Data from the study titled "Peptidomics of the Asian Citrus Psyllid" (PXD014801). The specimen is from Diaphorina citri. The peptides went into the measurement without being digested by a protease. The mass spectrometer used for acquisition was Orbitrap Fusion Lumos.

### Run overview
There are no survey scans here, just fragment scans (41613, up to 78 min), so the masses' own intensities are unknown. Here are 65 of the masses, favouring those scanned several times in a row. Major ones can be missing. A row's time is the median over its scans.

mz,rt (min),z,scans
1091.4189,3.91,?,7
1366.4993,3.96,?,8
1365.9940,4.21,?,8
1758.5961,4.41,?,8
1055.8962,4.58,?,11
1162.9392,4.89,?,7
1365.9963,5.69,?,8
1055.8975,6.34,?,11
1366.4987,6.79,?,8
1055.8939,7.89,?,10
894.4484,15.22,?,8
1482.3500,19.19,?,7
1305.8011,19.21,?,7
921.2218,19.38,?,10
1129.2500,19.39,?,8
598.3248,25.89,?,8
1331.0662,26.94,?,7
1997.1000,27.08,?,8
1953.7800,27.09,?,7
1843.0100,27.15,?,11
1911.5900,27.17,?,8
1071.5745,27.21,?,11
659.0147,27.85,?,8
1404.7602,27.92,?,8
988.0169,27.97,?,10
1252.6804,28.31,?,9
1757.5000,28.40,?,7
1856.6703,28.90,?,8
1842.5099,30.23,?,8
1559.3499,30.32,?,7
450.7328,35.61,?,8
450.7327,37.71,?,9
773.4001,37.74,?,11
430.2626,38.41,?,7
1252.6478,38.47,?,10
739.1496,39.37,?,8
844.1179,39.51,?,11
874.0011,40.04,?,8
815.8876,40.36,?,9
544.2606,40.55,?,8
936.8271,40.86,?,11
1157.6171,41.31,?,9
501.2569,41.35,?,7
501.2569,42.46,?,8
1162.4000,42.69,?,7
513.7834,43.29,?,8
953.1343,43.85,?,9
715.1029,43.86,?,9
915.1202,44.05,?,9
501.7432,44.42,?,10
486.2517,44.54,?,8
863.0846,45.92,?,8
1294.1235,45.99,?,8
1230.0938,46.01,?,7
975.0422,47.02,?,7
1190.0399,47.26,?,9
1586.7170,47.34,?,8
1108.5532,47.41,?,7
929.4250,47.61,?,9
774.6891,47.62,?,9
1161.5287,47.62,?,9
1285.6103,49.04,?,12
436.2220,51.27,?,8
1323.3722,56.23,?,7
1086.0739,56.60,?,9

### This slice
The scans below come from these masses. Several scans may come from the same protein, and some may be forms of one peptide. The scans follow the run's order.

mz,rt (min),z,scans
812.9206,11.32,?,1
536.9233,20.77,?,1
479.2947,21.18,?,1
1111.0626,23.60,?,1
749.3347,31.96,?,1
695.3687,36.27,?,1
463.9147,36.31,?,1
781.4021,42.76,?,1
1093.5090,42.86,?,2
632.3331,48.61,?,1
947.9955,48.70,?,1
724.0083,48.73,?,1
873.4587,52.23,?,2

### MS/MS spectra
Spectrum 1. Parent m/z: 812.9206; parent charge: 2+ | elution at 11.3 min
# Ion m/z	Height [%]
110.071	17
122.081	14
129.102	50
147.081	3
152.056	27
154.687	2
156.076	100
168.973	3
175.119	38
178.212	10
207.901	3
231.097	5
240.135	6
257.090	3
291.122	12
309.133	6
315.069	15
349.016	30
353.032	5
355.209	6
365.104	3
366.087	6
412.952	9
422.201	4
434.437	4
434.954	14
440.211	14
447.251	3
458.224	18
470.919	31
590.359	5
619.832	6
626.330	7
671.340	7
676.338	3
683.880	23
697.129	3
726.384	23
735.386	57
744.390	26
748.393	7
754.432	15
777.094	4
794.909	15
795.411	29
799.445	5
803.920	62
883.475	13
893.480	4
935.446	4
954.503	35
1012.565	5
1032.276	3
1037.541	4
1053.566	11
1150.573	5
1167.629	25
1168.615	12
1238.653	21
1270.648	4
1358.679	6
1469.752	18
Fragment annotation: 156.076 (y1 +H); 355.209 (y3 +AK); 626.330 (y5 +RD); 754.432 (y6 +K); 883.475 (y7 +E); 954.503 (y8 +A); 1053.566 (y9 +V); 1167.629 (y10 +N); 1238.653 (y11 +A); 619.832 (y11^2+); 683.880 (y12^2+ +K); 748.393 (y13^2+ +E); 458.224 (b4); 671.340 (b6 +NV); 1270.648 (b11); 1469.752 (b13 +AK); 735.386 (b13^2+); 440.211 (b4-H2O); 726.384 (b13-H2O^2+); 231.097 (a2); 803.920 (precursor-H2O^2+); 110.071 (immonium H)
Proposed sequence: EEKANVAEKRDAKH [very high, 99%]
From: Keratin-associated protein 19-2-like isoform X1 (LOC103514844, A0A1S4EIP7) (or a close relative)

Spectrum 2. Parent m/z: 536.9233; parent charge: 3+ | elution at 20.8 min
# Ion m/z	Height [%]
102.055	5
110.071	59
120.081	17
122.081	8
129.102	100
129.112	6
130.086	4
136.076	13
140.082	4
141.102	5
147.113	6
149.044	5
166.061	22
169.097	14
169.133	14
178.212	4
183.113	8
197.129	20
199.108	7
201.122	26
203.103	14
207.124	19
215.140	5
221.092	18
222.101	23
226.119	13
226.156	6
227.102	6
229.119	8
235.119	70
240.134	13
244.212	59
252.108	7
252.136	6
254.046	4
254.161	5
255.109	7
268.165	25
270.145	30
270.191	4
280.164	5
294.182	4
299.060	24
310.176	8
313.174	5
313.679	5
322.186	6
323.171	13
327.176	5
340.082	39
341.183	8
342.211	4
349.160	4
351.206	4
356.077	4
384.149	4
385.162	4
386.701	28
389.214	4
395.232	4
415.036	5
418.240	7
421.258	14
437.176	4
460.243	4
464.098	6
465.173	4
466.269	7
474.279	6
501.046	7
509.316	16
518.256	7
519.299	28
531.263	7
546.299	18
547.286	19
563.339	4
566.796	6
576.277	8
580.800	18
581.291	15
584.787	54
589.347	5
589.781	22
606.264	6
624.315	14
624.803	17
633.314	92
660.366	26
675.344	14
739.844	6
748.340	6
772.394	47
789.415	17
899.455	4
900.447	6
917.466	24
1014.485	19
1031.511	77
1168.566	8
Fragment annotation: 418.240 (y4); 547.286 (y5 +E); 660.366 (y6 +I); 789.415 (y7 +E); 917.466 (y8 +Q); 1031.511 (y9 +N); 1168.566 (y10 +H); 584.787 (y10^2+); 633.314 (y11^2+ +P); 748.340 (y13^2+ +DD); 229.119 (b2 +ID); 899.455 (y8-H2O); 900.447 (y8-NH3); 1014.485 (y9-NH3); 576.277 (y10-NH3^2+); 624.315 (y11-H2O^2+); 624.803 (y11-NH3^2+); 201.122 (a2); 349.160 (PHN internal); 465.173 (DDPH internal); 606.264 (PHNQE internal); 102.055 (immonium E); 110.071 (immonium H); 129.112 (immonium R)
Proposed sequence: IDDPHNQEIERGVS [very high, 99%]
From: Aconitate hydratase, mitochondrial (LOC103510188, A0A3Q0IZI1)

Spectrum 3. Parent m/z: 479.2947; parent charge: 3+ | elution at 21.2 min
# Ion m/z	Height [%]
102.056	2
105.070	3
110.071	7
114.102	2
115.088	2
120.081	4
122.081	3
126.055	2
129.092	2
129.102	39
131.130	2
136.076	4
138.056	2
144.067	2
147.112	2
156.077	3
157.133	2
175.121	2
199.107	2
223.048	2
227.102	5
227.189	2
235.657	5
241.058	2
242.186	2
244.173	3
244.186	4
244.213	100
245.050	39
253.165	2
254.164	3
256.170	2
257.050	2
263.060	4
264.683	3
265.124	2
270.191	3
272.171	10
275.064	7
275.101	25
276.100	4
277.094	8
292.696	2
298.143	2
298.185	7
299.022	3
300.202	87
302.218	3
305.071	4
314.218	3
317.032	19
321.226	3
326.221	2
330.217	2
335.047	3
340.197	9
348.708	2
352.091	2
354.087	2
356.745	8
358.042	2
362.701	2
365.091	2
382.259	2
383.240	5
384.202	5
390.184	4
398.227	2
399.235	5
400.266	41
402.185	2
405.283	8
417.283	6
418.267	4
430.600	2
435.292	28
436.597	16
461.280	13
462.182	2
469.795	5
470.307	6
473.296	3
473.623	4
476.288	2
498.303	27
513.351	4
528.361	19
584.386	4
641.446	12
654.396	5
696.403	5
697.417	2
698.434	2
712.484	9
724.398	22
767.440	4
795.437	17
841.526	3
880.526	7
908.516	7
Fragment annotation: 147.112 (y1 +K); 400.266 (y3 +PR); 528.361 (y4 +K); 264.683 (y4^2+); 641.446 (y5 +L); 321.226 (y5^2+); 712.484 (y6 +A); 356.745 (y6^2+); 841.526 (y7 +E); 469.795 (y8^2+ +P); 270.191 (b2 +IR); 399.235 (b3 +E); 498.303 (b4 +V); 298.185 (b5^2+ +P); 724.398 (b6 +E); 362.701 (b6^2+); 795.437 (b7 +A); 908.516 (b8 +L); 129.102 (y1-H2O); 382.259 (y3-H2O); 383.240 (y3-NH3); 256.170 (y4-NH3^2+); 461.280 (y8-NH3^2+); 253.165 (b2-NH3); 470.307 (a4); 696.403 (a6); 767.440 (a7); 880.526 (a8); 473.296 (precursor-H2O^3+); 473.623 (precursor-NH3^3+); 102.056 (immonium E)
Proposed sequence: IREVPEALKPRK [very high, 99%]
From: Uncharacterized protein LOC103522857 (LOC103522857, A0A1S3DQC2)

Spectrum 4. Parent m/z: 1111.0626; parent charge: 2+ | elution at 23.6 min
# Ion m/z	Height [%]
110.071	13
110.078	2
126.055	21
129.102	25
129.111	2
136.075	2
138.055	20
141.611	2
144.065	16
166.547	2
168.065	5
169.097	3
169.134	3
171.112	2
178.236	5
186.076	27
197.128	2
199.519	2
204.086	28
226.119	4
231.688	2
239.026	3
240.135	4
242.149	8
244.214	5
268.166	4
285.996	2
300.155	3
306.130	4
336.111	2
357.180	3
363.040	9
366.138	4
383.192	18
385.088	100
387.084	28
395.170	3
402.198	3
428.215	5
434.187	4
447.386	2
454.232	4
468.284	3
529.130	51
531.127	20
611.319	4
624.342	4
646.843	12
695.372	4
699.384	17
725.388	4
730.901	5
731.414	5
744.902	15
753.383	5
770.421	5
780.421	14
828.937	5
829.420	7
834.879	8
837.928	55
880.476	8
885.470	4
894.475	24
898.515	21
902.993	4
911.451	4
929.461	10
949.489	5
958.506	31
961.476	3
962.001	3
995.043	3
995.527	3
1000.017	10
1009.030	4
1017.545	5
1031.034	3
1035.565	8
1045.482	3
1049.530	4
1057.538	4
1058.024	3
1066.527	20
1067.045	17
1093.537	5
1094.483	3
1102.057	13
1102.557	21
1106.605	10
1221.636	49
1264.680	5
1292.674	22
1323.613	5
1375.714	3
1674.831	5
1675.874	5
Fragment annotation: 306.130 (y3 +TDA); 434.187 (y4 +Q); 929.461 (y9); 1323.613 (y13); 961.476 (y18^2+); 171.112 (b2 +VA); 300.155 (b3 +E); 699.384 (b6 +KRD); 770.421 (b7 +A); 898.515 (b8 +K); 1035.565 (b9 +H); 1106.605 (b10 +A); 1221.636 (b11 +D); 611.319 (b11^2+); 1292.674 (b12 +A); 646.843 (b12^2+); 695.372 (b13^2+ +P); 744.902 (b14^2+ +V); 780.421 (b15^2+ +A); 1674.831 (b16 +D); 837.928 (b16^2+); 894.475 (b17^2+ +L); 958.506 (b18^2+ +Q); 1009.030 (b19^2+ +T); 1066.527 (b20^2+ +D); 911.451 (y9-H2O); 753.383 (b7-NH3); 1017.545 (b9-H2O); 828.937 (b16-H2O^2+); 829.420 (b16-NH3^2+); 885.470 (b17-H2O^2+); 949.489 (b18-H2O^2+); 1000.017 (b19-H2O^2+); 1057.538 (b20-H2O^2+); 1058.024 (b20-NH3^2+); 1264.680 (a12); 1102.057 (precursor-H2O^2+); 1102.557 (precursor-NH3^2+); 169.097 (AP internal); 169.134 (PV-CO internal); 197.128 (PV internal); 242.149 (LQ internal); 268.166 (APV internal); 357.180 (DLQ internal); 383.192 (DAPV internal); 395.170 (HADA internal); 428.215 (ADLQ internal); 110.071 (immonium H)
Proposed sequence: VAEKRDAKHADAPVADLQTDA [very high, 99%]
From: Keratin-associated protein 19-2-like isoform X1 (LOC103514844, A0A1S4EIP7) (or a close relative)

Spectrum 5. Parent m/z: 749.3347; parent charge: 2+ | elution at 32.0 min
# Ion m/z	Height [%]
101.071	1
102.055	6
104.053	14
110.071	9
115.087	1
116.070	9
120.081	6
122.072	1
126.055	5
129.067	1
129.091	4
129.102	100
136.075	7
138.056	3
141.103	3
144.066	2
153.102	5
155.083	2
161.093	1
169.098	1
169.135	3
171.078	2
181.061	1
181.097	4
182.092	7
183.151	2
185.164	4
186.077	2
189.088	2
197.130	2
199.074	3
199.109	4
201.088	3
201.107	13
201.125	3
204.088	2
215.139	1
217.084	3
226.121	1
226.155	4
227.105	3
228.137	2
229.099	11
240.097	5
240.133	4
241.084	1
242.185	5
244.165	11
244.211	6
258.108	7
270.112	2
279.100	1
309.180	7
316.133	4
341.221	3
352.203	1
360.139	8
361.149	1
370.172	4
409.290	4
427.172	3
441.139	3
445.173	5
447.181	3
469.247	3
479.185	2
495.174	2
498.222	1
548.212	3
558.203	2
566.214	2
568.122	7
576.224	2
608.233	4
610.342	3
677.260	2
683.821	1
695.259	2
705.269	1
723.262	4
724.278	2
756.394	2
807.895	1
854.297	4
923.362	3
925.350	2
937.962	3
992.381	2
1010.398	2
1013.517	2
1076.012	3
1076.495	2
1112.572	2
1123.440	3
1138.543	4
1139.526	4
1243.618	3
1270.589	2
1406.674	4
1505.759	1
Fragment annotation: 116.070 (y1 +P); 244.165 (y2 +K); 1138.543 (y10); 683.821 (y12^2+ +PM); 229.099 (b2 +MP); 360.139 (b3 +M); 447.181 (b4 +S); 576.224 (b5 +E); 854.297 (b7 +YD); 925.350 (b8 +A); 226.155 (y2-H2O); 558.203 (b5-H2O); 201.107 (a2); 316.133 (PMS internal); 445.173 (PMSE internal); 495.174 (SEYD internal); 102.055 (immonium E); 104.053 (immonium M); 136.075 (immonium Y)
Proposed sequence: MPMSEYDAESLKP [very high, 99%]
From: Uncharacterized protein LOC108253671 (LOC108253671, A0A1S4EN01)

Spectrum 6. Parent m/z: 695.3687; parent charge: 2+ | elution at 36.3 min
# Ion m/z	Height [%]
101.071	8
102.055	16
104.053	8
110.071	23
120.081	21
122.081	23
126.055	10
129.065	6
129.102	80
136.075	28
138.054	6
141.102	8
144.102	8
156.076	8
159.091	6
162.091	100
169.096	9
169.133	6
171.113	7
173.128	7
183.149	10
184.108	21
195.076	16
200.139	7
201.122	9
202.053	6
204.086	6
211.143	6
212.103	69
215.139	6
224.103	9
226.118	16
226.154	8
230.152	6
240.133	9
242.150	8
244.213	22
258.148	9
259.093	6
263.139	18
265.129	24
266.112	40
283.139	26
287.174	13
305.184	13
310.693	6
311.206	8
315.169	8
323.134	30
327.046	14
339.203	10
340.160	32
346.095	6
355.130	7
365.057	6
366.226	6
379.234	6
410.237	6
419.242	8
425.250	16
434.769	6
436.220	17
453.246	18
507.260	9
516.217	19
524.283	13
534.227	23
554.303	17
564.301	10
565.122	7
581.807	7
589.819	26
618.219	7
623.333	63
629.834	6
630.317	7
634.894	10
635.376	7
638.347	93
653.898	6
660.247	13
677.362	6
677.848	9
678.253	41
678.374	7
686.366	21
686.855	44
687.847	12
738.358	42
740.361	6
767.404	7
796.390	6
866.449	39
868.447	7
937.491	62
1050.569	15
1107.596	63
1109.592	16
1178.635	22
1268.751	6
Fragment annotation: 263.139 (y2 +MI); 419.242 (y3 +R); 623.333 (y5 +GF); 738.358 (y6 +D); 866.449 (y7 +K); 937.491 (y8 +A); 1050.569 (y9 +L); 1107.596 (y10 +G); 554.303 (y10^2+); 1178.635 (y11 +A); 589.819 (y11^2+); 638.347 (y12^2+ +P); 212.103 (b2 +NP); 283.139 (b3 +A); 340.160 (b4 +G); 453.246 (b5 +L); 524.283 (b6 +A); 767.404 (b8 +KD); 564.301 (b11^2+ +GFR); 195.076 (b2-NH3); 265.129 (b3-H2O); 266.112 (b3-NH3); 323.134 (b4-NH3); 436.220 (b5-NH3); 507.260 (b6-NH3); 1109.592 (b11-H2O); 184.108 (a2); 425.250 (a5); 686.366 (precursor-H2O^2+); 686.855 (precursor-NH3^2+); 101.071 (AG-CO internal); 129.065 (AG internal); 141.102 (PA-CO internal); 169.096 (PA internal); 171.113 (GL internal); 200.139 (AK internal); 226.118 (PAG internal); 242.150 (AGL internal); 339.203 (PAGL internal); 410.237 (PAGLA internal); 104.053 (immonium M); 120.081 (immonium F)
Proposed sequence: NPAGLAKDGFRMI [very high, 99%]
From: Keratin-associated protein 5-4-like (LOC113470498, A0A3Q0J8M7) (or a close relative)

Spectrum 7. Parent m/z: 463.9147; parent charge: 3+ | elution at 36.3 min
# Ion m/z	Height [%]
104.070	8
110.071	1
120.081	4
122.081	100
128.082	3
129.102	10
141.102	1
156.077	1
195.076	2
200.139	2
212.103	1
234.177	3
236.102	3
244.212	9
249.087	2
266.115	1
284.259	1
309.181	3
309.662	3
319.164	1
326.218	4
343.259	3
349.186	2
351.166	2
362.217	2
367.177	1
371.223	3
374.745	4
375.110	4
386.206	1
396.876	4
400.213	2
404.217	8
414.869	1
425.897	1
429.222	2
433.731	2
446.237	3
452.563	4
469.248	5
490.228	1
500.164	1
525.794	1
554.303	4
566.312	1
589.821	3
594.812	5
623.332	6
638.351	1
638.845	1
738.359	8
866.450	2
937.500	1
The same neutral mass as scan 6, in a different charge state and at about the same time. The peaks in common include that scan's b2, y5, y6, y7, y8, y10^2+, y11^2+ and y12^2+.
Fragment annotation: 566.312 (y4); 623.332 (y5 +G); 738.359 (y6 +D); 866.450 (y7 +K); 433.731 (y7^2+); 937.500 (y8 +A); 469.248 (y8^2+); 525.794 (y9^2+ +L); 554.303 (y10^2+ +G); 589.821 (y11^2+ +A); 638.351 (y12^2+ +P); 425.897 (y12^3+); 212.103 (b2 +NP); 195.076 (b2-NH3); 266.115 (b3-NH3); 120.081 (immonium F)
Proposed sequence: NPAGLAKDGFRMI [very high, 99%]
From: Keratin-associated protein 5-4-like (LOC113470498, A0A3Q0J8M7) (or a close relative)

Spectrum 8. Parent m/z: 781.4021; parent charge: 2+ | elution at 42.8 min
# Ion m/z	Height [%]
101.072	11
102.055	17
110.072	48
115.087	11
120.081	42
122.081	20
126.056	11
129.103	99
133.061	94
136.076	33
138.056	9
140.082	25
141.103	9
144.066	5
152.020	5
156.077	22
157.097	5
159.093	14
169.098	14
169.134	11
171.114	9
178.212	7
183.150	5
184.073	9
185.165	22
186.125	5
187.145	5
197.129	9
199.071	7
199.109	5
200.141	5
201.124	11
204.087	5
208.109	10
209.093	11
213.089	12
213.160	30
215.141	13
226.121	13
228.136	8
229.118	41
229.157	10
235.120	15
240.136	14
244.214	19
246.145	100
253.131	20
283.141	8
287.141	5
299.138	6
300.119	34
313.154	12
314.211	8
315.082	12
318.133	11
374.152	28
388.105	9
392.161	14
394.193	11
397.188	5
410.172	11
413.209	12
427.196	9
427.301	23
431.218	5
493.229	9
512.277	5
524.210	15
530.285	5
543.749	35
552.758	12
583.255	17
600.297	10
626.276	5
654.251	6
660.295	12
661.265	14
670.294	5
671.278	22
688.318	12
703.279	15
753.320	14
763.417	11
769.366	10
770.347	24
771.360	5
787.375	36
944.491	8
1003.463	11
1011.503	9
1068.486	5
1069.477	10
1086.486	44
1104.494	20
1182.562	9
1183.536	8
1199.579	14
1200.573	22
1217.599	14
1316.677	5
Fragment annotation: 133.061 (y1 +N); 246.145 (y2 +L); 313.154 (b4); 427.196 (b5 +N); 688.318 (b7 +NF); 787.375 (b8 +V); 1003.463 (b10 +SE); 1104.494 (b11 +T); 1217.599 (b12 +L); 1316.677 (b13 +V); 228.136 (y2-H2O); 229.118 (y2-NH3); 410.172 (b5-NH3); 524.210 (b6-NH3); 670.294 (b7-H2O); 671.278 (b7-NH3); 769.366 (b8-H2O); 770.347 (b8-NH3); 1086.486 (b11-H2O); 1199.579 (b12-H2O); 1200.573 (b12-NH3); 226.121 (GPA internal); 283.141 (PAN internal); 300.119 (SET-H2O internal); 314.211 (TLV internal); 318.133 (SET internal); 397.188 (PANN internal); 431.218 (SETL internal); 102.055 (immonium E); 120.081 (immonium F)
Proposed sequence: SGPANNFVSETLVLN [high, 90%]
From: Keratin-associated protein 5-4-like (LOC113470498, A0A3Q0J8M7) (or a close relative)

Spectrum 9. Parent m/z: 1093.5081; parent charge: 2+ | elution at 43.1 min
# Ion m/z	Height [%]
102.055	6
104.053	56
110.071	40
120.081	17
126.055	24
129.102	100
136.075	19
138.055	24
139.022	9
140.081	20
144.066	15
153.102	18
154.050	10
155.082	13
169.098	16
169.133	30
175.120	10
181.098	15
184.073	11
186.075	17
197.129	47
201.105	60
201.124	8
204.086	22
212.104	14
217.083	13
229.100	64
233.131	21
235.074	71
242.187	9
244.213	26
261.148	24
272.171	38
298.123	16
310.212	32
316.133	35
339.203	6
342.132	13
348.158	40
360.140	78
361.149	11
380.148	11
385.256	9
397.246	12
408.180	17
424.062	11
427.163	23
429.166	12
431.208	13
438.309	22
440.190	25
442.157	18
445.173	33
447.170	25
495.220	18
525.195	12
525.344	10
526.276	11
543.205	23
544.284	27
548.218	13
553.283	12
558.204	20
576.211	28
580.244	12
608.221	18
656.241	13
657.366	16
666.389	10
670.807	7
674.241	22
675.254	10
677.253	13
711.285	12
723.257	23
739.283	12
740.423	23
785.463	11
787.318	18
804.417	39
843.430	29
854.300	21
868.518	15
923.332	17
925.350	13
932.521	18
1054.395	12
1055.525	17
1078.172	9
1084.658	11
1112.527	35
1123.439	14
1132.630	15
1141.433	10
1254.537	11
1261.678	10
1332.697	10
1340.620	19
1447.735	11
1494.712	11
Compared with scan 5, the neutral mass is about 688.35 Da heavier. The peaks in common include that scan's b2, b3, b4, b5, b7 and b8. Moved by the same mass: that scan's y1 to 804.417 (y7 here), y2 to 932.521 (y8 here).
Fragment annotation: 261.148 (y2 +IE); 408.180 (y3 +M(+15.99)); 495.220 (y4 +S); 804.417 (y7 +PVI); 932.521 (y8 +K); 1132.630 (y10 +SL); 1261.678 (y11 +E); 1332.697 (y12 +A); 1447.735 (y13 +D); 229.100 (b2 +MP); 360.140 (b3 +M); 447.170 (b4 +S); 576.211 (b5 +E); 739.283 (b6 +Y); 854.300 (b7 +D); 925.350 (b8 +A); 1054.395 (b9 +E); 1141.433 (b10 +S); 740.423 (y7-CH4SO); 868.518 (y8-CH4SO); 342.132 (b3-H2O); 429.166 (b4-H2O); 558.204 (b5-H2O); 201.105 (a2); 548.218 (a5); 711.285 (a6); 298.123 (PMS-H2O internal); 310.212 (PVI internal); 316.133 (PMS internal); 348.158 (ISM(+15.99) internal); 380.148 (SEY internal); 397.246 (PVIS internal); 438.309 (LKPV internal); 445.173 (PMSE internal); 544.284 (PVISM(+15.99) internal); 657.366 (PVISM(+15.99)I internal); 102.055 (immonium E); 104.053 (immonium M); 136.075 (immonium Y)
Proposed sequence: MPMSEYDAESLKPVISM(+15.99)IE [very high, 99%]
From: Uncharacterized protein LOC108253671 (LOC108253671, A0A1S4EN01)

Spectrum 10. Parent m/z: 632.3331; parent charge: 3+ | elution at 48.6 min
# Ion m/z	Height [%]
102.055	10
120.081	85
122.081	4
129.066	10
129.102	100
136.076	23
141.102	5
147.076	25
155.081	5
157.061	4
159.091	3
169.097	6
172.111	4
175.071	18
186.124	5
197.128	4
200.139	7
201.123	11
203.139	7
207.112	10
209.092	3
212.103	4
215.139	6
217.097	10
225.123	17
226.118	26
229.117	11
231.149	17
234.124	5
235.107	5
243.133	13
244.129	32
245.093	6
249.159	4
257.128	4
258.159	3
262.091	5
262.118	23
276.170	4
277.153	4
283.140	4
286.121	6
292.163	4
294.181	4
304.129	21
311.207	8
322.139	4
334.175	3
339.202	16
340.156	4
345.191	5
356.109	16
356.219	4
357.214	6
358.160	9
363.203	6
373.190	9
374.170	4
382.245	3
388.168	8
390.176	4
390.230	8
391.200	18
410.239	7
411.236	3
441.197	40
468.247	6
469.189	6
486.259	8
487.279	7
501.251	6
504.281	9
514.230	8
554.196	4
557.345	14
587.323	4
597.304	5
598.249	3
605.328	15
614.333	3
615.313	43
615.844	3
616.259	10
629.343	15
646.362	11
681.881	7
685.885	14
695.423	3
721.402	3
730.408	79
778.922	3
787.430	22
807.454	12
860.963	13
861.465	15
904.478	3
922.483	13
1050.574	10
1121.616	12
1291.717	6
Fragment annotation: 203.139 (y2 +LA); 807.454 (y7); 922.483 (y8 +D); 1050.574 (y9 +K); 1121.616 (y10 +A); 1291.717 (y12 +GL); 646.362 (y12^2+); 681.881 (y13^2+ +A); 730.408 (y14^2+ +P); 787.430 (y15^2+ +N); 860.963 (y16^2+ +F); 904.478 (y17^2+ +S); 175.071 (b2 +SS); 322.139 (b3 +F); 721.402 (y14-H2O^2+); 778.922 (y15-NH3^2+); 157.061 (b2-H2O); 304.129 (b3-H2O); 147.076 (a2); 226.118 (PAG internal); 283.140 (NPA internal); 339.202 (PAGL internal); 410.239 (PAGLA internal); 120.081 (immonium F); 861.465 (y16^2+ 13C)
Proposed sequence: SSFNPAGLAKDGFRMILA [very high, 99%]
From: Keratin-associated protein 5-4-like (LOC113470498, A0A3Q0J8M7) (or a close relative)

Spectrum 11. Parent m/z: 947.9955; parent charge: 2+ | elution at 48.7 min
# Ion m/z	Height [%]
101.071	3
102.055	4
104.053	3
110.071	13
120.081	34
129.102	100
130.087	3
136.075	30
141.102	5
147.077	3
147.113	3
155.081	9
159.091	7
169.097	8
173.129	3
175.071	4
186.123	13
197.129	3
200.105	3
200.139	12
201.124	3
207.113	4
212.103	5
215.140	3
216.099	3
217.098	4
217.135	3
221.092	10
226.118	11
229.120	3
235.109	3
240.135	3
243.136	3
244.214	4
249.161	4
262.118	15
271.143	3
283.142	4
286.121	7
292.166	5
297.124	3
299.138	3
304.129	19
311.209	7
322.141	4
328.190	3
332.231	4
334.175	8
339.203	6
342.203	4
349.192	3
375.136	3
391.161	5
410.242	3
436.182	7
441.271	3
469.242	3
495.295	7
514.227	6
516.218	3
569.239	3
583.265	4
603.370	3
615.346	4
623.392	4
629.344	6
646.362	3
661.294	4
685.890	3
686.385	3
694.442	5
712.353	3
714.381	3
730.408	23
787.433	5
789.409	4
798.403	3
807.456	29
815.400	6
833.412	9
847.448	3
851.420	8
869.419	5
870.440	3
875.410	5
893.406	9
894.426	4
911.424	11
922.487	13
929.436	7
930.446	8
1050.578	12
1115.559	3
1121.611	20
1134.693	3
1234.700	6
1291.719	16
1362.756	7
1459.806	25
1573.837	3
The same neutral mass as scan 10, at another charge and at about the same time. Shared peaks include that scan's y7, y8, y9, y10, y12, y12^2+, y14^2+ and y15^2+.
Fragment annotation: 603.370 (y5); 807.456 (y7 +GF); 922.487 (y8 +D); 1050.578 (y9 +K); 1121.611 (y10 +A); 1234.700 (y11 +L); 1291.719 (y12 +G); 646.362 (y12^2+); 1362.756 (y13 +A); 1459.806 (y14 +P); 730.408 (y14^2+); 1573.837 (y15 +N); 787.433 (y15^2+); 175.071 (b2 +SS); 322.141 (b3 +F); 436.182 (b4 +N); 661.294 (b7 +PAG); 304.129 (b3-H2O); 147.077 (a2); 226.118 (PAG internal); 283.142 (NPA internal); 339.203 (PAGL internal); 410.242 (PAGLA internal); 104.053 (immonium M); 120.081 (immonium F)
Proposed sequence: SSFNPAGLAKDGFRMILA [very high, 99%]
From: Keratin-associated protein 5-4-like (LOC113470498, A0A3Q0J8M7) (or a close relative)

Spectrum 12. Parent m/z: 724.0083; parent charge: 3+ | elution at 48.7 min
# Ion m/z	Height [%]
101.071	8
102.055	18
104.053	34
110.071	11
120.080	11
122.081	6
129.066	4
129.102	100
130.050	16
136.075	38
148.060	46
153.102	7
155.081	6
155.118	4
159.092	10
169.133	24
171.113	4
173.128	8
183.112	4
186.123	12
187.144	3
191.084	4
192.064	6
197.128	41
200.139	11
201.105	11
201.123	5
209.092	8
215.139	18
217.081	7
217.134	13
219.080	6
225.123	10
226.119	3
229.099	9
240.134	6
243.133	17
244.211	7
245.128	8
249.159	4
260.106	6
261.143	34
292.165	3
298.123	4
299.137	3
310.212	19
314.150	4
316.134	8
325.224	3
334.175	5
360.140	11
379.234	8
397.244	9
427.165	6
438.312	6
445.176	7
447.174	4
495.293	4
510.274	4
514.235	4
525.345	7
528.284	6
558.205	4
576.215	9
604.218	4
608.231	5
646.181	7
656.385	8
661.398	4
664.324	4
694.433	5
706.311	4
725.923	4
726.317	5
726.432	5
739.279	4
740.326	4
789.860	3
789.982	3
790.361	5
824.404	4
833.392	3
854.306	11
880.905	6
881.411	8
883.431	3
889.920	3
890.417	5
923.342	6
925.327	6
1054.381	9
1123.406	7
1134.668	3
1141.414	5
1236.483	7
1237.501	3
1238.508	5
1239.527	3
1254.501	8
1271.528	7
Relative to scan 9, the neutral mass is about 16.00 Da lighter. The peaks in common include scan 9's b3, b4, b5, b6, b7, b9, b10 and y2.
Fragment annotation: 148.060 (y1 +E); 261.143 (y2 +I); 229.099 (b2 +MP); 360.140 (b3 +M); 447.174 (b4 +S); 576.215 (b5 +E); 739.279 (b6 +Y); 854.306 (b7 +D); 1054.381 (b9 +AE); 1141.414 (b10 +S); 1254.501 (b11 +L); 740.326 (b13^2+ +KP); 789.860 (b14^2+ +V); 889.920 (b16^2+ +IS); 130.050 (y1-H2O); 243.133 (y2-H2O); 558.205 (b5-H2O); 1123.406 (b10-H2O); 1236.483 (b11-H2O); 880.905 (b16-H2O^2+); 881.411 (b16-NH3^2+); 201.105 (a2); 298.123 (PMS-H2O internal); 310.212 (PVI internal); 316.134 (PMS internal); 325.224 (KPV internal); 397.244 (PVIS internal); 445.176 (PMSE internal); 528.284 (PVISM internal); 102.055 (immonium E); 104.053 (immonium M); 136.075 (immonium Y); 790.361 (b14^2+ 13C); 890.417 (b16^2+ 13C)
Proposed sequence: MPMSEYDAESLKPVISMIE [very high, 99%]
From: Uncharacterized protein LOC108253671 (LOC108253671, A0A1S4EN01)

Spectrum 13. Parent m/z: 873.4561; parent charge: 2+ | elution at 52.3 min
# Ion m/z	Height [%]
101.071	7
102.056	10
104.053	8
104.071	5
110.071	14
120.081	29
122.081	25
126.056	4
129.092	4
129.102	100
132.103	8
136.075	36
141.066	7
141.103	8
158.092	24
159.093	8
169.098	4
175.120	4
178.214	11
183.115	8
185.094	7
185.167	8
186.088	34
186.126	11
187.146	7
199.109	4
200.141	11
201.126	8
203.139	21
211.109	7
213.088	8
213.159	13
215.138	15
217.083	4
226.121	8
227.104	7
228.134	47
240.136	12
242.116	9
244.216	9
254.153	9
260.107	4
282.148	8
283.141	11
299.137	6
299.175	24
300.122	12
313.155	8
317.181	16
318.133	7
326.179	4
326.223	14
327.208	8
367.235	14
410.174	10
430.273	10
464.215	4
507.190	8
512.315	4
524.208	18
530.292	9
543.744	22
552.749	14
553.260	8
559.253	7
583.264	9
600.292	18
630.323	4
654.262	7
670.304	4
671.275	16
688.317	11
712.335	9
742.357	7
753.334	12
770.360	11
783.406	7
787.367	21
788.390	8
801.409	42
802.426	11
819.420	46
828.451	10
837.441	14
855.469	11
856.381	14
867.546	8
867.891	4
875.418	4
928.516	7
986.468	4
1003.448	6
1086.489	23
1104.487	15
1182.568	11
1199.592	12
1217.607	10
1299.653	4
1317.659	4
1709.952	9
Relative to scan 8, the neutral mass is about 184.11 Da heavier. The peaks in common include scan 8's b4, b7, b8, b10 and b11.
Fragment annotation: 132.103 (y1 +L); 203.139 (y2 +A); 317.181 (y3 +N); 430.273 (y4 +L); 242.116 (b3 +SGP); 313.155 (b4 +A); 688.317 (b7 +NNF); 787.367 (b8 +V); 1003.448 (b10 +SE); 1104.487 (b11 +T); 299.175 (y3-H2O); 512.315 (y5-NH3); 855.469 (y8-NH3); 410.174 (b5-NH3); 524.208 (b6-NH3); 670.304 (b7-H2O); 671.275 (b7-NH3); 770.360 (b8-NH3); 856.381 (b9-H2O); 1086.489 (b11-H2O); 1199.592 (b12-H2O); 226.121 (GPA internal); 283.141 (PAN internal); 300.122 (SET-H2O internal); 318.133 (SET internal); 102.056 (immonium E); 120.081 (immonium F)
Proposed sequence: SGPANNFVSETLVLNAL [very high, 99%]
From: Keratin-associated protein 5-4-like (LOC113470498, A0A3Q0J8M7) (or a close relative)

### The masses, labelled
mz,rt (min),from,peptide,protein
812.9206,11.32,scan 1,EEKANVAEKRDAKH,Keratin-associated protein 19-2-like isoform X1 (A0A1S4EIP7) (or a close relative)
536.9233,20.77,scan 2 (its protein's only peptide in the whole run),IDDPHNQEIERGVS,"Aconitate hydratase, mitochondrial (A0A3Q0IZI1) (rests on one peptide)"
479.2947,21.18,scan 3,IREVPEALKPRK,Uncharacterized protein LOC103522857 (A0A1S3DQC2)
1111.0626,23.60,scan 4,VAEKRDAKHADAPVADLQTDA,Keratin-associated protein 19-2-like isoform X1 (A0A1S4EIP7) (or a close relative)
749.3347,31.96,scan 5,MPMSEYDAESLKP,Uncharacterized protein LOC108253671 (A0A1S4EN01)
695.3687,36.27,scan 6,NPAGLAKDGFRMI,Keratin-associated protein 5-4-like (A0A3Q0J8M7) (or a close relative)
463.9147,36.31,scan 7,NPAGLAKDGFRMI,Keratin-associated protein 5-4-like (A0A3Q0J8M7) (or a close relative)
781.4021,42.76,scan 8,SGPANNFVSETLVLN,Keratin-associated protein 5-4-like (A0A3Q0J8M7) (or a close relative)
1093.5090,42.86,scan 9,MPMSEYDAESLKPVISM(+15.99)IE,Uncharacterized protein LOC108253671 (A0A1S4EN01)
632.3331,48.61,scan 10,SSFNPAGLAKDGFRMILA,Keratin-associated protein 5-4-like (A0A3Q0J8M7) (or a close relative)
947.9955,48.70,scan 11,SSFNPAGLAKDGFRMILA,Keratin-associated protein 5-4-like (A0A3Q0J8M7) (or a close relative)
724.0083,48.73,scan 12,MPMSEYDAESLKPVISMIE,Uncharacterized protein LOC108253671 (A0A1S4EN01)
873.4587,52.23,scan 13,SGPANNFVSETLVLNAL,Keratin-associated protein 5-4-like (A0A3Q0J8M7) (or a close relative)

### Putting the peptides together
- Scans 1 and 4: 2 peptides of Keratin-associated protein 19-2-like isoform X1 (LOC103514844, A0A1S4EIP7). These scans cover residues 21-46 of its 238 residues.
- Scans 5, 9 and 12: 2 peptides of Uncharacterized protein LOC108253671 (LOC108253671, A0A1S4EN01). These scans cover residues 18-36 of its 185 residues.
- Scans 6, 7, 8, 10, 11 and 13: 4 peptides of Keratin-associated protein 5-4-like (LOC113470498, A0A3Q0J8M7). These scans cover residues 22-56 of its 120 residues.